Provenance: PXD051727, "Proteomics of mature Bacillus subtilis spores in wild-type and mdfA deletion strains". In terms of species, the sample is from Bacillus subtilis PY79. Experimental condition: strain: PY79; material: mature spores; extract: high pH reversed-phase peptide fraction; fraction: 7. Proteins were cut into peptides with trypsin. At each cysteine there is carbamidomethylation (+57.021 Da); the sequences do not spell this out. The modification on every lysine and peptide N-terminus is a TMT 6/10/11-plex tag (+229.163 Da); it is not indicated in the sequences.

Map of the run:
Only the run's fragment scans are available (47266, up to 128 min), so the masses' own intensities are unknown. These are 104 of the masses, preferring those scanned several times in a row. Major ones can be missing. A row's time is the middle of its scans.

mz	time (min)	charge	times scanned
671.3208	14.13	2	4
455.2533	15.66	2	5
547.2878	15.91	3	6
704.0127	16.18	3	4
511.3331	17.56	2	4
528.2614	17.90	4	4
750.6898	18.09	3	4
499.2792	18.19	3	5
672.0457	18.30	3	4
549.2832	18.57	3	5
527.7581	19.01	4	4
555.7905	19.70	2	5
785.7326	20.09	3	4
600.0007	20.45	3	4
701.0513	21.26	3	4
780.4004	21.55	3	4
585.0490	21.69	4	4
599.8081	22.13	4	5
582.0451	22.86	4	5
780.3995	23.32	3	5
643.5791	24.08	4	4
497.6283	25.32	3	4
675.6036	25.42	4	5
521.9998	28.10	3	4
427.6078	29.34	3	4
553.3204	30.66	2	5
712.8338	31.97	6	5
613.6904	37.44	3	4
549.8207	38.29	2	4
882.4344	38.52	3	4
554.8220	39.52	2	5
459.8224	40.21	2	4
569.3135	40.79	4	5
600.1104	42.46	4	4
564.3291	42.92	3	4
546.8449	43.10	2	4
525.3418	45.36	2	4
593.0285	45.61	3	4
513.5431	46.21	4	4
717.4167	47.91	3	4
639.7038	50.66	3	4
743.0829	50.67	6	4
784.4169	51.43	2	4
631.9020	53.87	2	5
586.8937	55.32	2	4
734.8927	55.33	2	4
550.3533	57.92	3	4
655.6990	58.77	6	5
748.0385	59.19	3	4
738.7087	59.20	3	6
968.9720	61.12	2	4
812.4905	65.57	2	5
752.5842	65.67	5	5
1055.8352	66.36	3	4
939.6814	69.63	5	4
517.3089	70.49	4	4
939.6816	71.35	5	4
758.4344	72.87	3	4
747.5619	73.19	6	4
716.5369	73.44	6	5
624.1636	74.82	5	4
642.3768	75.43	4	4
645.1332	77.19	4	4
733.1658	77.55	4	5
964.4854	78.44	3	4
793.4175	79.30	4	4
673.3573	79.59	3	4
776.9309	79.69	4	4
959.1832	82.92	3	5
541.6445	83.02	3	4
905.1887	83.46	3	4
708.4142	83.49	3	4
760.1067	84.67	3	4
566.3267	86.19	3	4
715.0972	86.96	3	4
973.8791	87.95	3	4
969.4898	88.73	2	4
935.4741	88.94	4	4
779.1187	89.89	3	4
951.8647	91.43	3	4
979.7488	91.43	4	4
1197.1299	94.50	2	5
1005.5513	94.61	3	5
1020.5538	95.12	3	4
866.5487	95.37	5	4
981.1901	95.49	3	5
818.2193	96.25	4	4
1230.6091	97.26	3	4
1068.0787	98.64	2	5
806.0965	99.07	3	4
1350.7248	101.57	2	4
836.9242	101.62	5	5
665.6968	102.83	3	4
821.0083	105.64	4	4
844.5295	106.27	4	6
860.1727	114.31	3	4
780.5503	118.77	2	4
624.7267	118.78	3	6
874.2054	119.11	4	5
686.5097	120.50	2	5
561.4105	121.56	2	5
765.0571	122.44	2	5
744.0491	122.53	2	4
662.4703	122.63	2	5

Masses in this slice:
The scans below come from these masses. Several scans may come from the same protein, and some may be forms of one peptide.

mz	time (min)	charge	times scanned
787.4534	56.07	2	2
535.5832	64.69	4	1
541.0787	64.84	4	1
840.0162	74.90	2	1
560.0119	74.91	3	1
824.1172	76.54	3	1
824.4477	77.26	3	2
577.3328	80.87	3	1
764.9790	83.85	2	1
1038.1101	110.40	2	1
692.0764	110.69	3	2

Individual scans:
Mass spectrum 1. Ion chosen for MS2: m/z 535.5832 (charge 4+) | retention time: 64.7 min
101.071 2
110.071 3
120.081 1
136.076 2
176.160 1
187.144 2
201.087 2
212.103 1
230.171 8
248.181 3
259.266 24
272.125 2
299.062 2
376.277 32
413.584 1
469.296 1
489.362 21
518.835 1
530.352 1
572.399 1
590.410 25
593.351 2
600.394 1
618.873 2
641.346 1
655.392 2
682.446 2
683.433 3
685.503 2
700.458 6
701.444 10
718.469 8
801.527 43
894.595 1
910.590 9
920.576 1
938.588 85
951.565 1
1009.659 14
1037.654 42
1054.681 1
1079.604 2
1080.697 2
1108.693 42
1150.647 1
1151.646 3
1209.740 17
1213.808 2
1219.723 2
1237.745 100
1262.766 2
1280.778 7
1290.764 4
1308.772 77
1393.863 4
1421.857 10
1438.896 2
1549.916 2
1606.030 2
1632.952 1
Fragment ions: y1 +K at 376.277 | y2 +L at 489.362 | y3 +T at 590.410 | y4 +Q at 718.469 | b3 +VKD at 801.527 | b4 +H at 938.588 | b5 +V at 1037.654 | b6 +A at 1108.693 | b7 +E at 1237.745 | b8 +A at 1308.772 | b9 +L at 1421.857 | b10 +Q at 1549.916 | y3-H2O at 572.399 | y4-H2O at 700.458 | y4-NH3 at 701.444 | b4-H2O at 920.576 | b7-H2O at 1219.723 | b8-H2O at 1290.764 | b11-H2O at 1632.952 | a4 at 910.590 | a5 at 1009.659 | a6 at 1080.697 | a7 at 1209.740 | a8 at 1280.778 | a9 at 1393.863 | AE internal at 201.087 | AEA internal at 272.125 | imm(Q) at 101.071 | imm(H) at 110.071 | intact tag at 230.171
Call: VKDHVAEALQTLK
Est. probability: 99%
Other contenders: -
From: Peroxiredoxin Bcp (ygaF, Q796Y8)

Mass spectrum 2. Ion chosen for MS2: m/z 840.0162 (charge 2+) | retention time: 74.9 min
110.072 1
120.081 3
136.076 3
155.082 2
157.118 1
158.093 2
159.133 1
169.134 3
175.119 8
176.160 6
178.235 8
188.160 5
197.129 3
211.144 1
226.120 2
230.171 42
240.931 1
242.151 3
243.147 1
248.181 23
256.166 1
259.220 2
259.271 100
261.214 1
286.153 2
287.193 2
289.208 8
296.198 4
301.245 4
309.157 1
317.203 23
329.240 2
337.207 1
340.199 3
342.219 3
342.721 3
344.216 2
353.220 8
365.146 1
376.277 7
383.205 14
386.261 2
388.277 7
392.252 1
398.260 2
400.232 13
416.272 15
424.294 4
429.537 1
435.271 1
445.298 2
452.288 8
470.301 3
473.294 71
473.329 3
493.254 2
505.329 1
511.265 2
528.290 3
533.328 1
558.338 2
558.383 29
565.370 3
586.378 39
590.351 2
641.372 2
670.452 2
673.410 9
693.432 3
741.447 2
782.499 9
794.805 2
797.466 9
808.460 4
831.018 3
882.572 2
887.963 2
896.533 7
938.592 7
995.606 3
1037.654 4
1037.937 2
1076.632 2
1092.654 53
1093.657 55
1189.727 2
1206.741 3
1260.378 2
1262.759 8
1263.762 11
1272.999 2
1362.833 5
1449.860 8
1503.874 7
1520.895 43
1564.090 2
Fragment ions: y1 +R at 175.119 | y4 +PGA at 400.232 | y5 +Q at 528.290 | y6 +I at 641.372 | y8 +GV at 797.466 | y9 +V at 896.533 | y10 +V at 995.606 | y11 +P at 1092.654 | y13 +GI at 1262.759 | b1 +S at 317.203 | b2 +V at 416.272 | b3 +G at 473.294 | b4 +I at 586.378 | b6 +PV at 782.499 | b8 +VG at 938.592 | b9 +V at 1037.654 | y1-NH3 at 158.093 | y3-NH3 at 286.153 | y4-NH3 at 383.205 | y5-NH3 at 511.265 | b2-H2O at 398.260 | a1 at 289.208 | a2 at 388.277 | a3 at 445.298 | a4 at 558.383 | PGA internal at 226.120 | VVG internal at 256.166 | PVV internal at 296.198 | PVVG internal at 353.220 | PVVGV internal at 452.288 | PVVGVI internal at 565.370 | intact tag at 230.171 | y11 iso1 at 1093.657 | y13 iso1 at 1263.762
Call: SVGIPVVGVIQPGAR as its M+1 isotope
Est. probability: 99%
Other contenders: -
From: Glutamate racemase 1 (racE, P94556)

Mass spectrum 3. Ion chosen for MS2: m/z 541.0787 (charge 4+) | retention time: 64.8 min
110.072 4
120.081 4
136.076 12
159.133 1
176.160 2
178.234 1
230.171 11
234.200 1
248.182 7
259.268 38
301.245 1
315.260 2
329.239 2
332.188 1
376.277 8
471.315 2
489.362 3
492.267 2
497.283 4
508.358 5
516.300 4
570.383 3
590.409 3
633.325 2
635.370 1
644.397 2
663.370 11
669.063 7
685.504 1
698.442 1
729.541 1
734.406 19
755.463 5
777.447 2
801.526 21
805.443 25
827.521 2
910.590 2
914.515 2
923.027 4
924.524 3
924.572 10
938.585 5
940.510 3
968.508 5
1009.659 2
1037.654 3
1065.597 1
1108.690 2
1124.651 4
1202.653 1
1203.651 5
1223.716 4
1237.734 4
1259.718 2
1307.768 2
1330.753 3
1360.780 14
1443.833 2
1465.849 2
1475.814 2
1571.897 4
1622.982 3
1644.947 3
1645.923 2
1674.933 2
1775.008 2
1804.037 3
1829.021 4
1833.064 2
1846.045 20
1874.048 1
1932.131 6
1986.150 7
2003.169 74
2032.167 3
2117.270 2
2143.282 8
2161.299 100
Compared with scan 1, the neutral mass is about 21.98 Da heavier. Shared peaks include that scan's b3, b4, b5, b6, y1, y2 and y3. Shifted by that mass: that scan's b7 to 1259.718, b8 to 1330.753, b9 to 1443.833, b10 to 1571.897.
Fragment ions: y1 +K at 376.277 | y2 +L at 489.362 | y3 +T at 590.409 | y8 at 1124.651 | y9 +V at 1223.716 | y10 +H at 1360.780 | y11 +D at 1475.814 | y12 +K at 1833.064 | b1 +V at 329.239 | b3 +KD at 801.526 | b4 +H at 938.585 | b5 +V at 1037.654 | b6 +A at 1108.690 | b7 +E(na) at 1259.718 | b8 +A at 1330.753 | b9 +L at 1443.833 | b10 +Q at 1571.897 | b10-H2O++ at 777.447 | a1 at 301.245 | a4 at 910.590 | a5 at 1009.659 | prec at 2161.299 | imm(H) at 110.072 | intact tag at 230.171
Call: VKDHVAEALQTLK with a sodium ion in place of a proton (+21.982 Da) (unlocalised)
Est. probability: 90%
Other contenders: -
From: Peroxiredoxin Bcp (ygaF, Q796Y8)

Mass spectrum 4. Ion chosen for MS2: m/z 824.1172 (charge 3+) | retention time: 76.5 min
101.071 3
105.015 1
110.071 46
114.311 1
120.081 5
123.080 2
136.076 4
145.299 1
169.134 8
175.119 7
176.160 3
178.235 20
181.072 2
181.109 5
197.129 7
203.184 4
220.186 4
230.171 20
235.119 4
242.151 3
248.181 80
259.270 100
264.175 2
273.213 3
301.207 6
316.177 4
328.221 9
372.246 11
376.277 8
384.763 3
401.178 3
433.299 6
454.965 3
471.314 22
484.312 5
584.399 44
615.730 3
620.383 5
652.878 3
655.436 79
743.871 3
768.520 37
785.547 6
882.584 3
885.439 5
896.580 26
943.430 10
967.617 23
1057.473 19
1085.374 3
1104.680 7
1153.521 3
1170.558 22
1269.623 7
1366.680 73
Fragment ions: y1 +R at 175.119 | y7 at 943.430 | y8 +N at 1057.473 | y9 +L at 1170.558 | y10 +V at 1269.623 | y11 +P at 1366.680 | b1 +A at 301.207 | b2 +A at 372.246 | b3 +V at 471.314 | b4 +L at 584.399 | b5 +A at 655.436 | b6 +L at 768.520 | b7 +Q at 896.580 | b8 +A at 967.617 | b9 +H at 1104.680 | y3-NH3 at 401.178 | y9-NH3 at 1153.521 | a1 at 273.213 | PV-CO internal at 169.134 | PV internal at 197.129 | HP internal at 235.119 | LQ internal at 242.151 | imm(Q) at 101.071 | imm(H) at 110.071 | imm(F) at 120.081 | imm(Y) at 136.076 | intact tag at 230.171
Call: AAVLALQAHPVLNSFYQNER
Est. probability: 99%
Other contenders: -
From: Dihydrolipoyllysine-residue acetyltransferase component of acetoin cleaving system (acoC, O31550)

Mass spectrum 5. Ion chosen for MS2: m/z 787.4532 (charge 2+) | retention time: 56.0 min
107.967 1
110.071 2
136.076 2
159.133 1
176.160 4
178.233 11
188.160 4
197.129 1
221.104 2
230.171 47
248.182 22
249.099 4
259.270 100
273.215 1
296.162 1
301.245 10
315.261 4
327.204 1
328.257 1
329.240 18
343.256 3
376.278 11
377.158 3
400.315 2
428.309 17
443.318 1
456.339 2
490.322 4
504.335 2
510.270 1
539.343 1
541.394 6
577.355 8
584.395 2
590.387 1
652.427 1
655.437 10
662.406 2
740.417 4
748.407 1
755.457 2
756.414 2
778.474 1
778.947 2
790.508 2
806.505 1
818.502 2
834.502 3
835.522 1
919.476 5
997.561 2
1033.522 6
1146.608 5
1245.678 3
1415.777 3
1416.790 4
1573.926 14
Fragment ions: none
Call: unassigned

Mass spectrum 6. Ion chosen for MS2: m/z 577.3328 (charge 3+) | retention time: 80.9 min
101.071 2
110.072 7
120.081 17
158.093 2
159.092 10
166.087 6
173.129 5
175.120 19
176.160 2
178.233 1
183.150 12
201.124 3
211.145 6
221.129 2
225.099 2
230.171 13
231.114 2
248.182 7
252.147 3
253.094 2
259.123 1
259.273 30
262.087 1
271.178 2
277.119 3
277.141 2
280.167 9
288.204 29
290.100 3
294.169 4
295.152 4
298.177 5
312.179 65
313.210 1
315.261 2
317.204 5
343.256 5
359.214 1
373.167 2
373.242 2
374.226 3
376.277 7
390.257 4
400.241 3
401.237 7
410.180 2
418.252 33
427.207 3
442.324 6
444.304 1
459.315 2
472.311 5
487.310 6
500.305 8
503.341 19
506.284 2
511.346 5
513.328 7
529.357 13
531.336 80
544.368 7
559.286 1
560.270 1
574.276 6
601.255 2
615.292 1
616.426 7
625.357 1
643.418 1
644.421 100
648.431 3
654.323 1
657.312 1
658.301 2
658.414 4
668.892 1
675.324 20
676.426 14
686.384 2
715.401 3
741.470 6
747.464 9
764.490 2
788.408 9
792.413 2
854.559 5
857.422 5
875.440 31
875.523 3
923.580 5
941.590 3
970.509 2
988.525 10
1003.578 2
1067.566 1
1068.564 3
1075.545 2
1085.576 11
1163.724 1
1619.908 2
Fragment ions: y1 +R at 175.120 | y2 +H at 312.179 | y3 +D at 427.207 | y4 +F at 574.276 | y5 +T at 675.324 | y6 +L at 788.408 | y7 +S at 875.440 | y8 +L at 988.525 | y9 +P at 1085.576 | b1 +S at 317.204 | b2 +T at 418.252 | b3 +I at 531.336 | b4 +L at 644.421 | b5 +P at 741.470 | b6 +L at 854.559 | b7 +S at 941.590 | y1-NH3 at 158.093 | y2-H2O at 294.169 | y2-NH3 at 295.152 | y3-NH3 at 410.180 | y5-H2O at 657.312 | y5-NH3 at 658.301 | y7-H2O at 857.422 | y8-H2O at 970.509 | y9-H2O at 1067.566 | b2-H2O at 400.241 | b3-H2O at 513.328 | b7-H2O at 923.580 | a2 at 390.257 | a3 at 503.341 | a4 at 616.426 | LS-CO internal at 173.129 | LP-CO internal at 183.150 | LS internal at 201.124 | LP internal at 211.145 | DH-CO internal at 225.099 | DH internal at 253.094 | PLS-H2O internal at 280.167 | PLS internal at 298.177 | imm(H) at 110.072 | imm(F) at 120.081 | intact tag at 230.171 | y9-H2O iso1 at 1068.564
Call: STILPLSLTFDHR as its M+1 isotope
Est. probability: 99%
Other contenders: -
From: Dihydrolipoyllysine-residue acetyltransferase component of acetoin cleaving system (acoC, O31550)

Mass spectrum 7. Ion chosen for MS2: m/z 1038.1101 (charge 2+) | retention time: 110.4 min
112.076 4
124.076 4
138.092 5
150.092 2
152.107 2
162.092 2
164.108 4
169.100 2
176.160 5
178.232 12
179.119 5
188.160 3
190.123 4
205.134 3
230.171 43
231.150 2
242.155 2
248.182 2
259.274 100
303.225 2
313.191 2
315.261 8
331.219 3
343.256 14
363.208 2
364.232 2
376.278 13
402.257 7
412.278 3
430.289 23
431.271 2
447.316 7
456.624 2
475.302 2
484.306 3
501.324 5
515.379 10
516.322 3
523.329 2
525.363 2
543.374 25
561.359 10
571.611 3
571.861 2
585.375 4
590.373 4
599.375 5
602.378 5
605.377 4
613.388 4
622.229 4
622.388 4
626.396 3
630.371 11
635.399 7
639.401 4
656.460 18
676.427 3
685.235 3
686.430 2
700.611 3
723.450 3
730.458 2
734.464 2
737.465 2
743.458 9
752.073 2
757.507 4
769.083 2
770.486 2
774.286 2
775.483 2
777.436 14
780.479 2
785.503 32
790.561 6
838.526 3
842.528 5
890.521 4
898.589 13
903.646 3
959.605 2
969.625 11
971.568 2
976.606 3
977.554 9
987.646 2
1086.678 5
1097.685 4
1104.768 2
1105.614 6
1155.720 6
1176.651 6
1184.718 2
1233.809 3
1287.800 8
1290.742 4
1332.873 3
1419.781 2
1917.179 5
Fragment ions: y1 +K at 376.278 | y2 +A at 447.316 | y3 +N at 561.359 | y5 +SE at 777.436 | y6 +I at 890.521 | y7 +S at 977.554 | y8 +Q at 1105.614 | y9 +A at 1176.651 | b1 +L at 343.256 | b2 +S at 430.289 | b3 +L at 543.374 | b4 +I at 656.460 | b5 +E at 785.503 | b6 +L at 898.589 | b7 +A at 969.625 | b8 +Q at 1097.685 | b9 +S at 1184.718 | b2-H2O at 412.278 | b3-H2O at 525.363 | a1 at 315.261 | a3 at 515.379 | a5 at 757.507 | LAQ internal at 313.191 | intact tag at 230.171
Call: LSLIELAQSISENAK as its M+1 isotope
Est. probability: 99%
Other contenders: -
From: Dihydrolipoyllysine-residue acetyltransferase component of acetoin cleaving system (acoC, O31550)

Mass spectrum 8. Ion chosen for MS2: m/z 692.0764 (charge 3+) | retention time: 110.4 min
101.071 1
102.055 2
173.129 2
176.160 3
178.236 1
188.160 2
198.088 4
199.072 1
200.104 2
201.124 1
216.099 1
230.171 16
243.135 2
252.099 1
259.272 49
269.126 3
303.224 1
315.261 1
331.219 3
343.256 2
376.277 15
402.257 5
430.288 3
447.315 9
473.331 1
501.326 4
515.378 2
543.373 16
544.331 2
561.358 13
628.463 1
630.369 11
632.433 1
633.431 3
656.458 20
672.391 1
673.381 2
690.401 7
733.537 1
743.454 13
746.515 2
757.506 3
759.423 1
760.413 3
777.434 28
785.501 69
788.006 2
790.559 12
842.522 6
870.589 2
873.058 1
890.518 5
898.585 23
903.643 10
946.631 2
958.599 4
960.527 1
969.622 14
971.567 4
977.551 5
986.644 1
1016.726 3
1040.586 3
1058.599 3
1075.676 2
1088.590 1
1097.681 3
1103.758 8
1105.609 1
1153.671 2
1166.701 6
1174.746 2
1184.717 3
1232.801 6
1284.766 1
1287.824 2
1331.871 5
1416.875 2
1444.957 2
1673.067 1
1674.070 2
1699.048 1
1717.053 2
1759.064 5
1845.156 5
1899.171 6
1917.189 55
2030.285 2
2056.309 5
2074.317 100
Fragment ions: y1 +K at 376.277 | y2 +A at 447.315 | y3 +N at 561.358 | y4 +E at 690.401 | y5 +S at 777.434 | y6 +I at 890.518 | y7 +S at 977.551 | y8 +Q at 1105.609 | b1 +L at 343.256 | b2 +S at 430.288 | b3 +L at 543.373 | b4 +I at 656.458 | b5 +E at 785.501 | b6 +L at 898.585 | b7 +A at 969.622 | b8 +Q at 1097.681 | b9 +S at 1184.717 | y3-NH3 at 544.331 | y4-H2O at 672.391 | y4-NH3 at 673.381 | y5-H2O at 759.423 | y5-NH3 at 760.413 | y7-NH3 at 960.527 | y8-NH3 at 1088.590 | b9-H2O at 1166.701 | a1 at 315.261 | a3 at 515.378 | a4 at 628.463 | a5 at 757.506 | a6 at 870.589 | imm(Q) at 101.071 | imm(E) at 102.055 | intact tag at 230.171
Call: LSLIELAQSISENAK
Est. probability: 99%
Other contenders: -
From: Dihydrolipoyllysine-residue acetyltransferase component of acetoin cleaving system (acoC, O31550)
Looks chimeric with: TAVELVESLLGKK, 3+, precursor 692.11. Ions: b2 at 402.257 | b3 at 501.326 | b4 at 630.369 | y2 at 733.537 | b5 at 743.454 | y3 at 790.559 | b6 at 842.522 | y4 at 903.643 | b7 at 971.567 | y5 at 1016.726 | b8 at 1058.599 | y6 at 1103.758 | y7 at 1232.801 | b10 at 1284.766 | y8 at 1331.871 | y9 at 1444.957 | y11 at 1673.067 | b12 at 1699.048

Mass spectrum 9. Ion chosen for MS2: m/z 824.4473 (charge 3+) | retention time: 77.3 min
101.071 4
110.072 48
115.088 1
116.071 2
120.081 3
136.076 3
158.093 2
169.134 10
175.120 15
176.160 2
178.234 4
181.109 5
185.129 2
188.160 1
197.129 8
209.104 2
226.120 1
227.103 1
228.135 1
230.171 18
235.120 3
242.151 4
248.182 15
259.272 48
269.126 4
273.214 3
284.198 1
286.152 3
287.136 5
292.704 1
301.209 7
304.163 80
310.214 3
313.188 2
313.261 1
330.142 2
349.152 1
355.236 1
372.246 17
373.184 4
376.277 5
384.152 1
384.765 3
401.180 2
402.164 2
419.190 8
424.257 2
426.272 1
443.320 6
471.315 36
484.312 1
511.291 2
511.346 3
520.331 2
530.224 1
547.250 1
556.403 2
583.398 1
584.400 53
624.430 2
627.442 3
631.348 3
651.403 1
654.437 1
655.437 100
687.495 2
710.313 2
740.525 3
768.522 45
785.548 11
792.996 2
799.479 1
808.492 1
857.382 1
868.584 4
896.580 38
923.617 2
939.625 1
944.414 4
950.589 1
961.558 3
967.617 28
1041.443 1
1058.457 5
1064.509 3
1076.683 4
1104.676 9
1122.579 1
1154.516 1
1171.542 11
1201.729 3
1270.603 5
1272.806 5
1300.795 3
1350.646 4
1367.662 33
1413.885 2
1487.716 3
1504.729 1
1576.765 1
Compared with scan 4, the neutral mass is about 0.99 Da heavier. Recurring here: that scan's b3, b4, b5, b6, b7, b8, b9 and y1. Shifted by that mass: that scan's y7 to 944.414, y8 to 1058.457, y9 to 1171.542, y10 to 1270.603, y11 to 1367.662.
Fragment ions: y1 +R at 175.120 | y2 +E at 304.163 | y3 +N(deam) at 419.190 | y4 +Q at 547.250 | y5 +Y at 710.313 | y6 +F at 857.382 | y7 +S at 944.414 | y8 +N at 1058.457 | y9 +L at 1171.542 | y10 +V at 1270.603 | y11 +P at 1367.662 | y12 +H at 1504.729 | b1 +A at 301.209 | b2 +A at 372.246 | b3 +V at 471.315 | b4 +L at 584.400 | b5 +A at 655.437 | b6 +L at 768.522 | b7 +Q at 896.580 | b8 +A at 967.617 | b9 +H at 1104.676 | b10 +P at 1201.729 | b11 +V at 1300.795 | b12 +L at 1413.885 | y1-NH3 at 158.093 | y2-H2O at 286.152 | y2-NH3 at 287.136 | y3-H2O at 401.180 | y3-NH3 at 402.164 | y4-NH3 at 530.224 | y9-NH3 at 1154.516 | y11-NH3 at 1350.646 | b8-NH3 at 950.589 | a1 at 273.214 | a3 at 443.320 | a4 at 556.403 | a5 at 627.442 | a6 at 740.525 | a7 at 868.584 | a8 at 939.625 | a9 at 1076.683 | a11 at 1272.806 | PV-CO internal at 169.134 | AH-CO internal at 181.109 | LA internal at 185.129 | PV internal at 197.129 | AH internal at 209.104 | LN internal at 228.135 | HP internal at 235.120 | LQ internal at 242.151 | AVL internal at 284.198 | PVL internal at 310.214 | ALQ internal at 313.188 | NSF internal at 349.152 | AVLA internal at 355.236 | PVLN internal at 424.257 | LALQ internal at 426.272 | PVLNS internal at 511.291 | imm(Q) at 101.071 | imm(H) at 110.072 | imm(F) at 120.081 | imm(Y) at 136.076 | intact tag at 230.171
Call: AAVLALQAHPVLNSFYQN(deam)ER
Est. probability: 99%
Other contenders: -
From: Dihydrolipoyllysine-residue acetyltransferase component of acetoin cleaving system (acoC, O31550)

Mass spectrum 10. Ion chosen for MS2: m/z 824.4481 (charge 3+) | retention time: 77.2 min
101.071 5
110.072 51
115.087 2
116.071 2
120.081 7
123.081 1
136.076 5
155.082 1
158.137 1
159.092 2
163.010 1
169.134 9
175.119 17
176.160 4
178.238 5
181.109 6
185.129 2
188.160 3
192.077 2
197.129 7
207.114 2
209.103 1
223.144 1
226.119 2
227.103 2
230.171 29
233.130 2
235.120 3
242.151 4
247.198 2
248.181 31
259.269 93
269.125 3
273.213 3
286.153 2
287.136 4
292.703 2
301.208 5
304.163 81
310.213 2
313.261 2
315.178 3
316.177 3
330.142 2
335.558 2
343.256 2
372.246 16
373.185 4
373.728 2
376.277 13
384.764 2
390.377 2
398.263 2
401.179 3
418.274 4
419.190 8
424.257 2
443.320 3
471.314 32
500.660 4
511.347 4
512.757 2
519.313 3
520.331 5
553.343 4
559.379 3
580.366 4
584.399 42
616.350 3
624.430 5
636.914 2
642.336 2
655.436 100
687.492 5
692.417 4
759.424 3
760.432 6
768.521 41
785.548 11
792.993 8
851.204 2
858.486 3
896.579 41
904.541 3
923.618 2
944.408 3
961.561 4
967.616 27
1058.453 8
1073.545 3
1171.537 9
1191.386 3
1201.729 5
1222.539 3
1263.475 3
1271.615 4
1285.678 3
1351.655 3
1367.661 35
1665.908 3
Same precursor as scan 9 and at about the same time. Recurring here: scan 9's b10, y1, y2, y3, y7, y8, y9 and y11.
Fragment ions: y1 +R at 175.119 | y2 +E at 304.163 | y3 +N(deam) at 419.190 | y7 at 944.408 | y8 +N at 1058.453 | y9 +L at 1171.537 | y11 +PV at 1367.661 | b1 +A at 301.208 | b2 +A at 372.246 | b3 +V at 471.314 | b4 +L at 584.399 | b5 +A at 655.436 | b6 +L at 768.521 | b7 +Q at 896.579 | b8 +A at 967.616 | b10 +HP at 1201.729 | y2-H2O at 286.153 | y2-NH3 at 287.136 | y3-H2O at 401.179 | a1 at 273.213 | a3 at 443.320 | PV-CO internal at 169.134 | AH-CO internal at 181.109 | LA internal at 185.129 | PV internal at 197.129 | AH internal at 209.103 | HP internal at 235.120 | LQ internal at 242.151 | PVL internal at 310.213 | PVLN internal at 424.257 | imm(Q) at 101.071 | imm(H) at 110.072 | imm(F) at 120.081 | imm(Y) at 136.076 | intact tag at 230.171
Call: AAVLALQAHPVLNSFYQN(deam)ER
Est. probability: 99%
Other contenders: -
From: Dihydrolipoyllysine-residue acetyltransferase component of acetoin cleaving system (acoC, O31550)

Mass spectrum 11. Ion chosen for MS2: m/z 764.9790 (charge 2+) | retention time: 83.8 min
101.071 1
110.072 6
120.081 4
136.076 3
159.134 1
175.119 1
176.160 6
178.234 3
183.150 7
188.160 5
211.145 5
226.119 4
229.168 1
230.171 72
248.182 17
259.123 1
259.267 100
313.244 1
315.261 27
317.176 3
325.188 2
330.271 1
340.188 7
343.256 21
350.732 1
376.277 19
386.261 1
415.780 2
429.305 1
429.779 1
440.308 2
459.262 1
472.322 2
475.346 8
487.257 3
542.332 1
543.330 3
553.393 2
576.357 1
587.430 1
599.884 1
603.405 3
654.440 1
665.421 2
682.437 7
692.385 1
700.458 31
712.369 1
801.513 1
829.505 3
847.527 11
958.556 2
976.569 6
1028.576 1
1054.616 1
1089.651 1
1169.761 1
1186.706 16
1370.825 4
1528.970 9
Fragment ions: y1 +K at 376.277 | y2 +V at 475.346 | y3 +Q at 603.405 | y4 +P at 700.458 | y4++ at 350.732 | y5 +F at 847.527 | y6 +E at 976.569 | y7 +I at 1089.651 | y8 +P at 1186.706 | b1 +I at 343.256 | b2 +P at 440.308 | b3 +I at 553.393 | b4 +E at 682.437 | b5 +F at 829.505 | b7 +PQ at 1054.616 | y6-H2O at 958.556 | a1 at 315.261 | a4 at 654.440 | a5 at 801.513 | PQV internal at 325.188 | PIE internal at 340.188 | PIEF internal at 487.257 | PIEFPQ internal at 712.369 | imm(Q) at 101.071 | imm(F) at 120.081 | intact tag at 230.171
Call: IPIEFPQVK
Est. probability: 99%
Other contenders: -
From: Transcriptional dual regulator GltC (gltC, P20668)

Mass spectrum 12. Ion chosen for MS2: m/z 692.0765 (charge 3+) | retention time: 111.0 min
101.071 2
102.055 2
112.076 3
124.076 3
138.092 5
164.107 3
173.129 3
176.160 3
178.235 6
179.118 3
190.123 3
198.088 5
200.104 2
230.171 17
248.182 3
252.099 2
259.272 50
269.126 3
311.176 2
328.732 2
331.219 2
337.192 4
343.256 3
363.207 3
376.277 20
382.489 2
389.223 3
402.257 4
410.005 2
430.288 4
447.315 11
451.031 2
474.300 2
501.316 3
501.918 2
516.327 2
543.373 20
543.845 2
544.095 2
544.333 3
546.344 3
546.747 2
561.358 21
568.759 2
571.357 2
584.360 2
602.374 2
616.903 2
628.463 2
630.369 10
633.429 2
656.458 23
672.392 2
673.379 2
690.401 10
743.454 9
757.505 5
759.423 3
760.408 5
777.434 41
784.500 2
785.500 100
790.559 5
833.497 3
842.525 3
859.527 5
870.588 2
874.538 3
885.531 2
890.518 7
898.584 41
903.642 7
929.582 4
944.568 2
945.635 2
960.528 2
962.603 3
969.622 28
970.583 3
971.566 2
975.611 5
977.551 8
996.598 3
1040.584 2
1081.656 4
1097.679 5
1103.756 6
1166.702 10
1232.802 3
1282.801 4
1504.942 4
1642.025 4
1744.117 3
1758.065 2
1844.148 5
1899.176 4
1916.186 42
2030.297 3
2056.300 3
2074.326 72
The same precursor as scan 8. The peaks in common include scan 8's b8, y1, y2, y3, y4, y5, y6 and y7.
Fragment ions: y1 +K at 376.277 | y2 +A at 447.315 | y3 +N at 561.358 | y4 +E at 690.401 | y5 +S at 777.434 | y5++ at 389.223 | y6 +I at 890.518 | y7 +S at 977.551 | b1 +L at 343.256 | b2 +S at 430.288 | b3 +L at 543.373 | b4 +I at 656.458 | b5 +E at 785.500 | b6 +L at 898.584 | b7 +A at 969.622 | b8 +Q at 1097.679 | y3-NH3 at 544.333 | y4-H2O at 672.392 | y4-NH3 at 673.379 | y4-NH3++ at 337.192 | y5-H2O at 759.423 | y5-NH3 at 760.408 | y7-NH3 at 960.528 | b9-H2O at 1166.702 | a4 at 628.463 | a5 at 757.505 | a6 at 870.588 | AQ internal at 200.104 | imm(Q) at 101.071 | imm(E) at 102.055 | intact tag at 230.171
Call: LSLIELAQSISENAK
Est. probability: 99%
Other contenders: -
From: Dihydrolipoyllysine-residue acetyltransferase component of acetoin cleaving system (acoC, O31550)

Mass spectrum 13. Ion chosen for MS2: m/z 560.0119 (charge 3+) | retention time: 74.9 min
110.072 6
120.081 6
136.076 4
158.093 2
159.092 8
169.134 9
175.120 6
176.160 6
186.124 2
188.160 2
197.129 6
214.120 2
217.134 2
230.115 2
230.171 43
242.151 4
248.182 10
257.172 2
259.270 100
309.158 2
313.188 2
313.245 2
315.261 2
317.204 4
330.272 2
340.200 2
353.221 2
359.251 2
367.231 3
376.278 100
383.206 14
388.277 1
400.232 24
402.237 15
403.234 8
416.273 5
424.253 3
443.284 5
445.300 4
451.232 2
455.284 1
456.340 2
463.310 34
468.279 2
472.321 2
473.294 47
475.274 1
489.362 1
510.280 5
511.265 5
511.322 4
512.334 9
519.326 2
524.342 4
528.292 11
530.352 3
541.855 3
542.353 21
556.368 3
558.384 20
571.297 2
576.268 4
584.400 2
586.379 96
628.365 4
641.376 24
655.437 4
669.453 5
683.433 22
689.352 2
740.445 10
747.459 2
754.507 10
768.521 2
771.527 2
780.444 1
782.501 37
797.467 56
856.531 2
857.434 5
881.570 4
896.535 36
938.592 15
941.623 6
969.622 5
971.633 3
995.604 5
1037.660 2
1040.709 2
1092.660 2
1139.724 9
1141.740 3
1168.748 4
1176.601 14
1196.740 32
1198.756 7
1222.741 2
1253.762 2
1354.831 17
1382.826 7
Fragment ions: y1 +R at 175.120 | y4 +PGA at 400.232 | y5 +Q at 528.292 | y6 +I at 641.376 | y7 +V at 740.445 | y8 +G at 797.467 | y9 +V at 896.535 | y10 +V at 995.604 | y11 +P at 1092.660 | b1 +S at 317.204 | b2 +V at 416.273 | b3 +G at 473.294 | b4 +I at 586.379 | b5 +P at 683.433 | b6 +V at 782.501 | b7 +V at 881.570 | b8 +G at 938.592 | b9 +V at 1037.660 | y1-NH3 at 158.093 | y4-NH3 at 383.206 | y5-NH3 at 511.265 | y8-NH3 at 780.444 | b3-H2O at 455.284 | a2 at 388.277 | a3 at 445.300 | a4 at 558.384 | a5 at 655.437 | a6 at 754.507 | PV-CO internal at 169.134 | PV internal at 197.129 | IQ internal at 242.151 | PVVG internal at 353.221 | intact tag at 230.171
Call: SVGIPVVGVIQPGAR
Est. probability: 99%
Other contenders: -
From: Glutamate racemase 1 (racE, P94556)

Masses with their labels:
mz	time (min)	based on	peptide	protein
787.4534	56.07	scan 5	unknown	-
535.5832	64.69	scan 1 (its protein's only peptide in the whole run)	VKDHVAEALQTLK	ygaF (rests on one peptide)
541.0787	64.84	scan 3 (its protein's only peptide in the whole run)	VKDHVAEALQTLK plus a sodium ion in place of a proton (+21.982 Da), site not determined	ygaF (rests on one peptide)
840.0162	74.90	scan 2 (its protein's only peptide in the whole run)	SVGIPVVGVIQPGAR as its M+1 isotope	racE (rests on one peptide)
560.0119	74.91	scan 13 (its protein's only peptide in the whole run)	SVGIPVVGVIQPGAR	racE (rests on one peptide)
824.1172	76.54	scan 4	AAVLALQAHPVLNSFYQNER	acoC
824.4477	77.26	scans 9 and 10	AAVLALQAHPVLNSFYQN(deam)ER	acoC
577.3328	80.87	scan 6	STILPLSLTFDHR as its M+1 isotope	acoC
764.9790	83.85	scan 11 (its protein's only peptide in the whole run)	IPIEFPQVK	gltC (rests on one peptide)
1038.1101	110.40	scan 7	LSLIELAQSISENAK as its M+1 isotope	acoC
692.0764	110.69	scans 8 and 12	LSLIELAQSISENAK	acoC

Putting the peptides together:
- Scans 4, 6, 7, 8, 9, 10 and 12: 3 peptides of Dihydrolipoyllysine-residue acetyltransferase component of acetoin cleaving system (acoC, O31550). These scans cover residues 236-255, 285-299 and 360-372 of its 398 residues.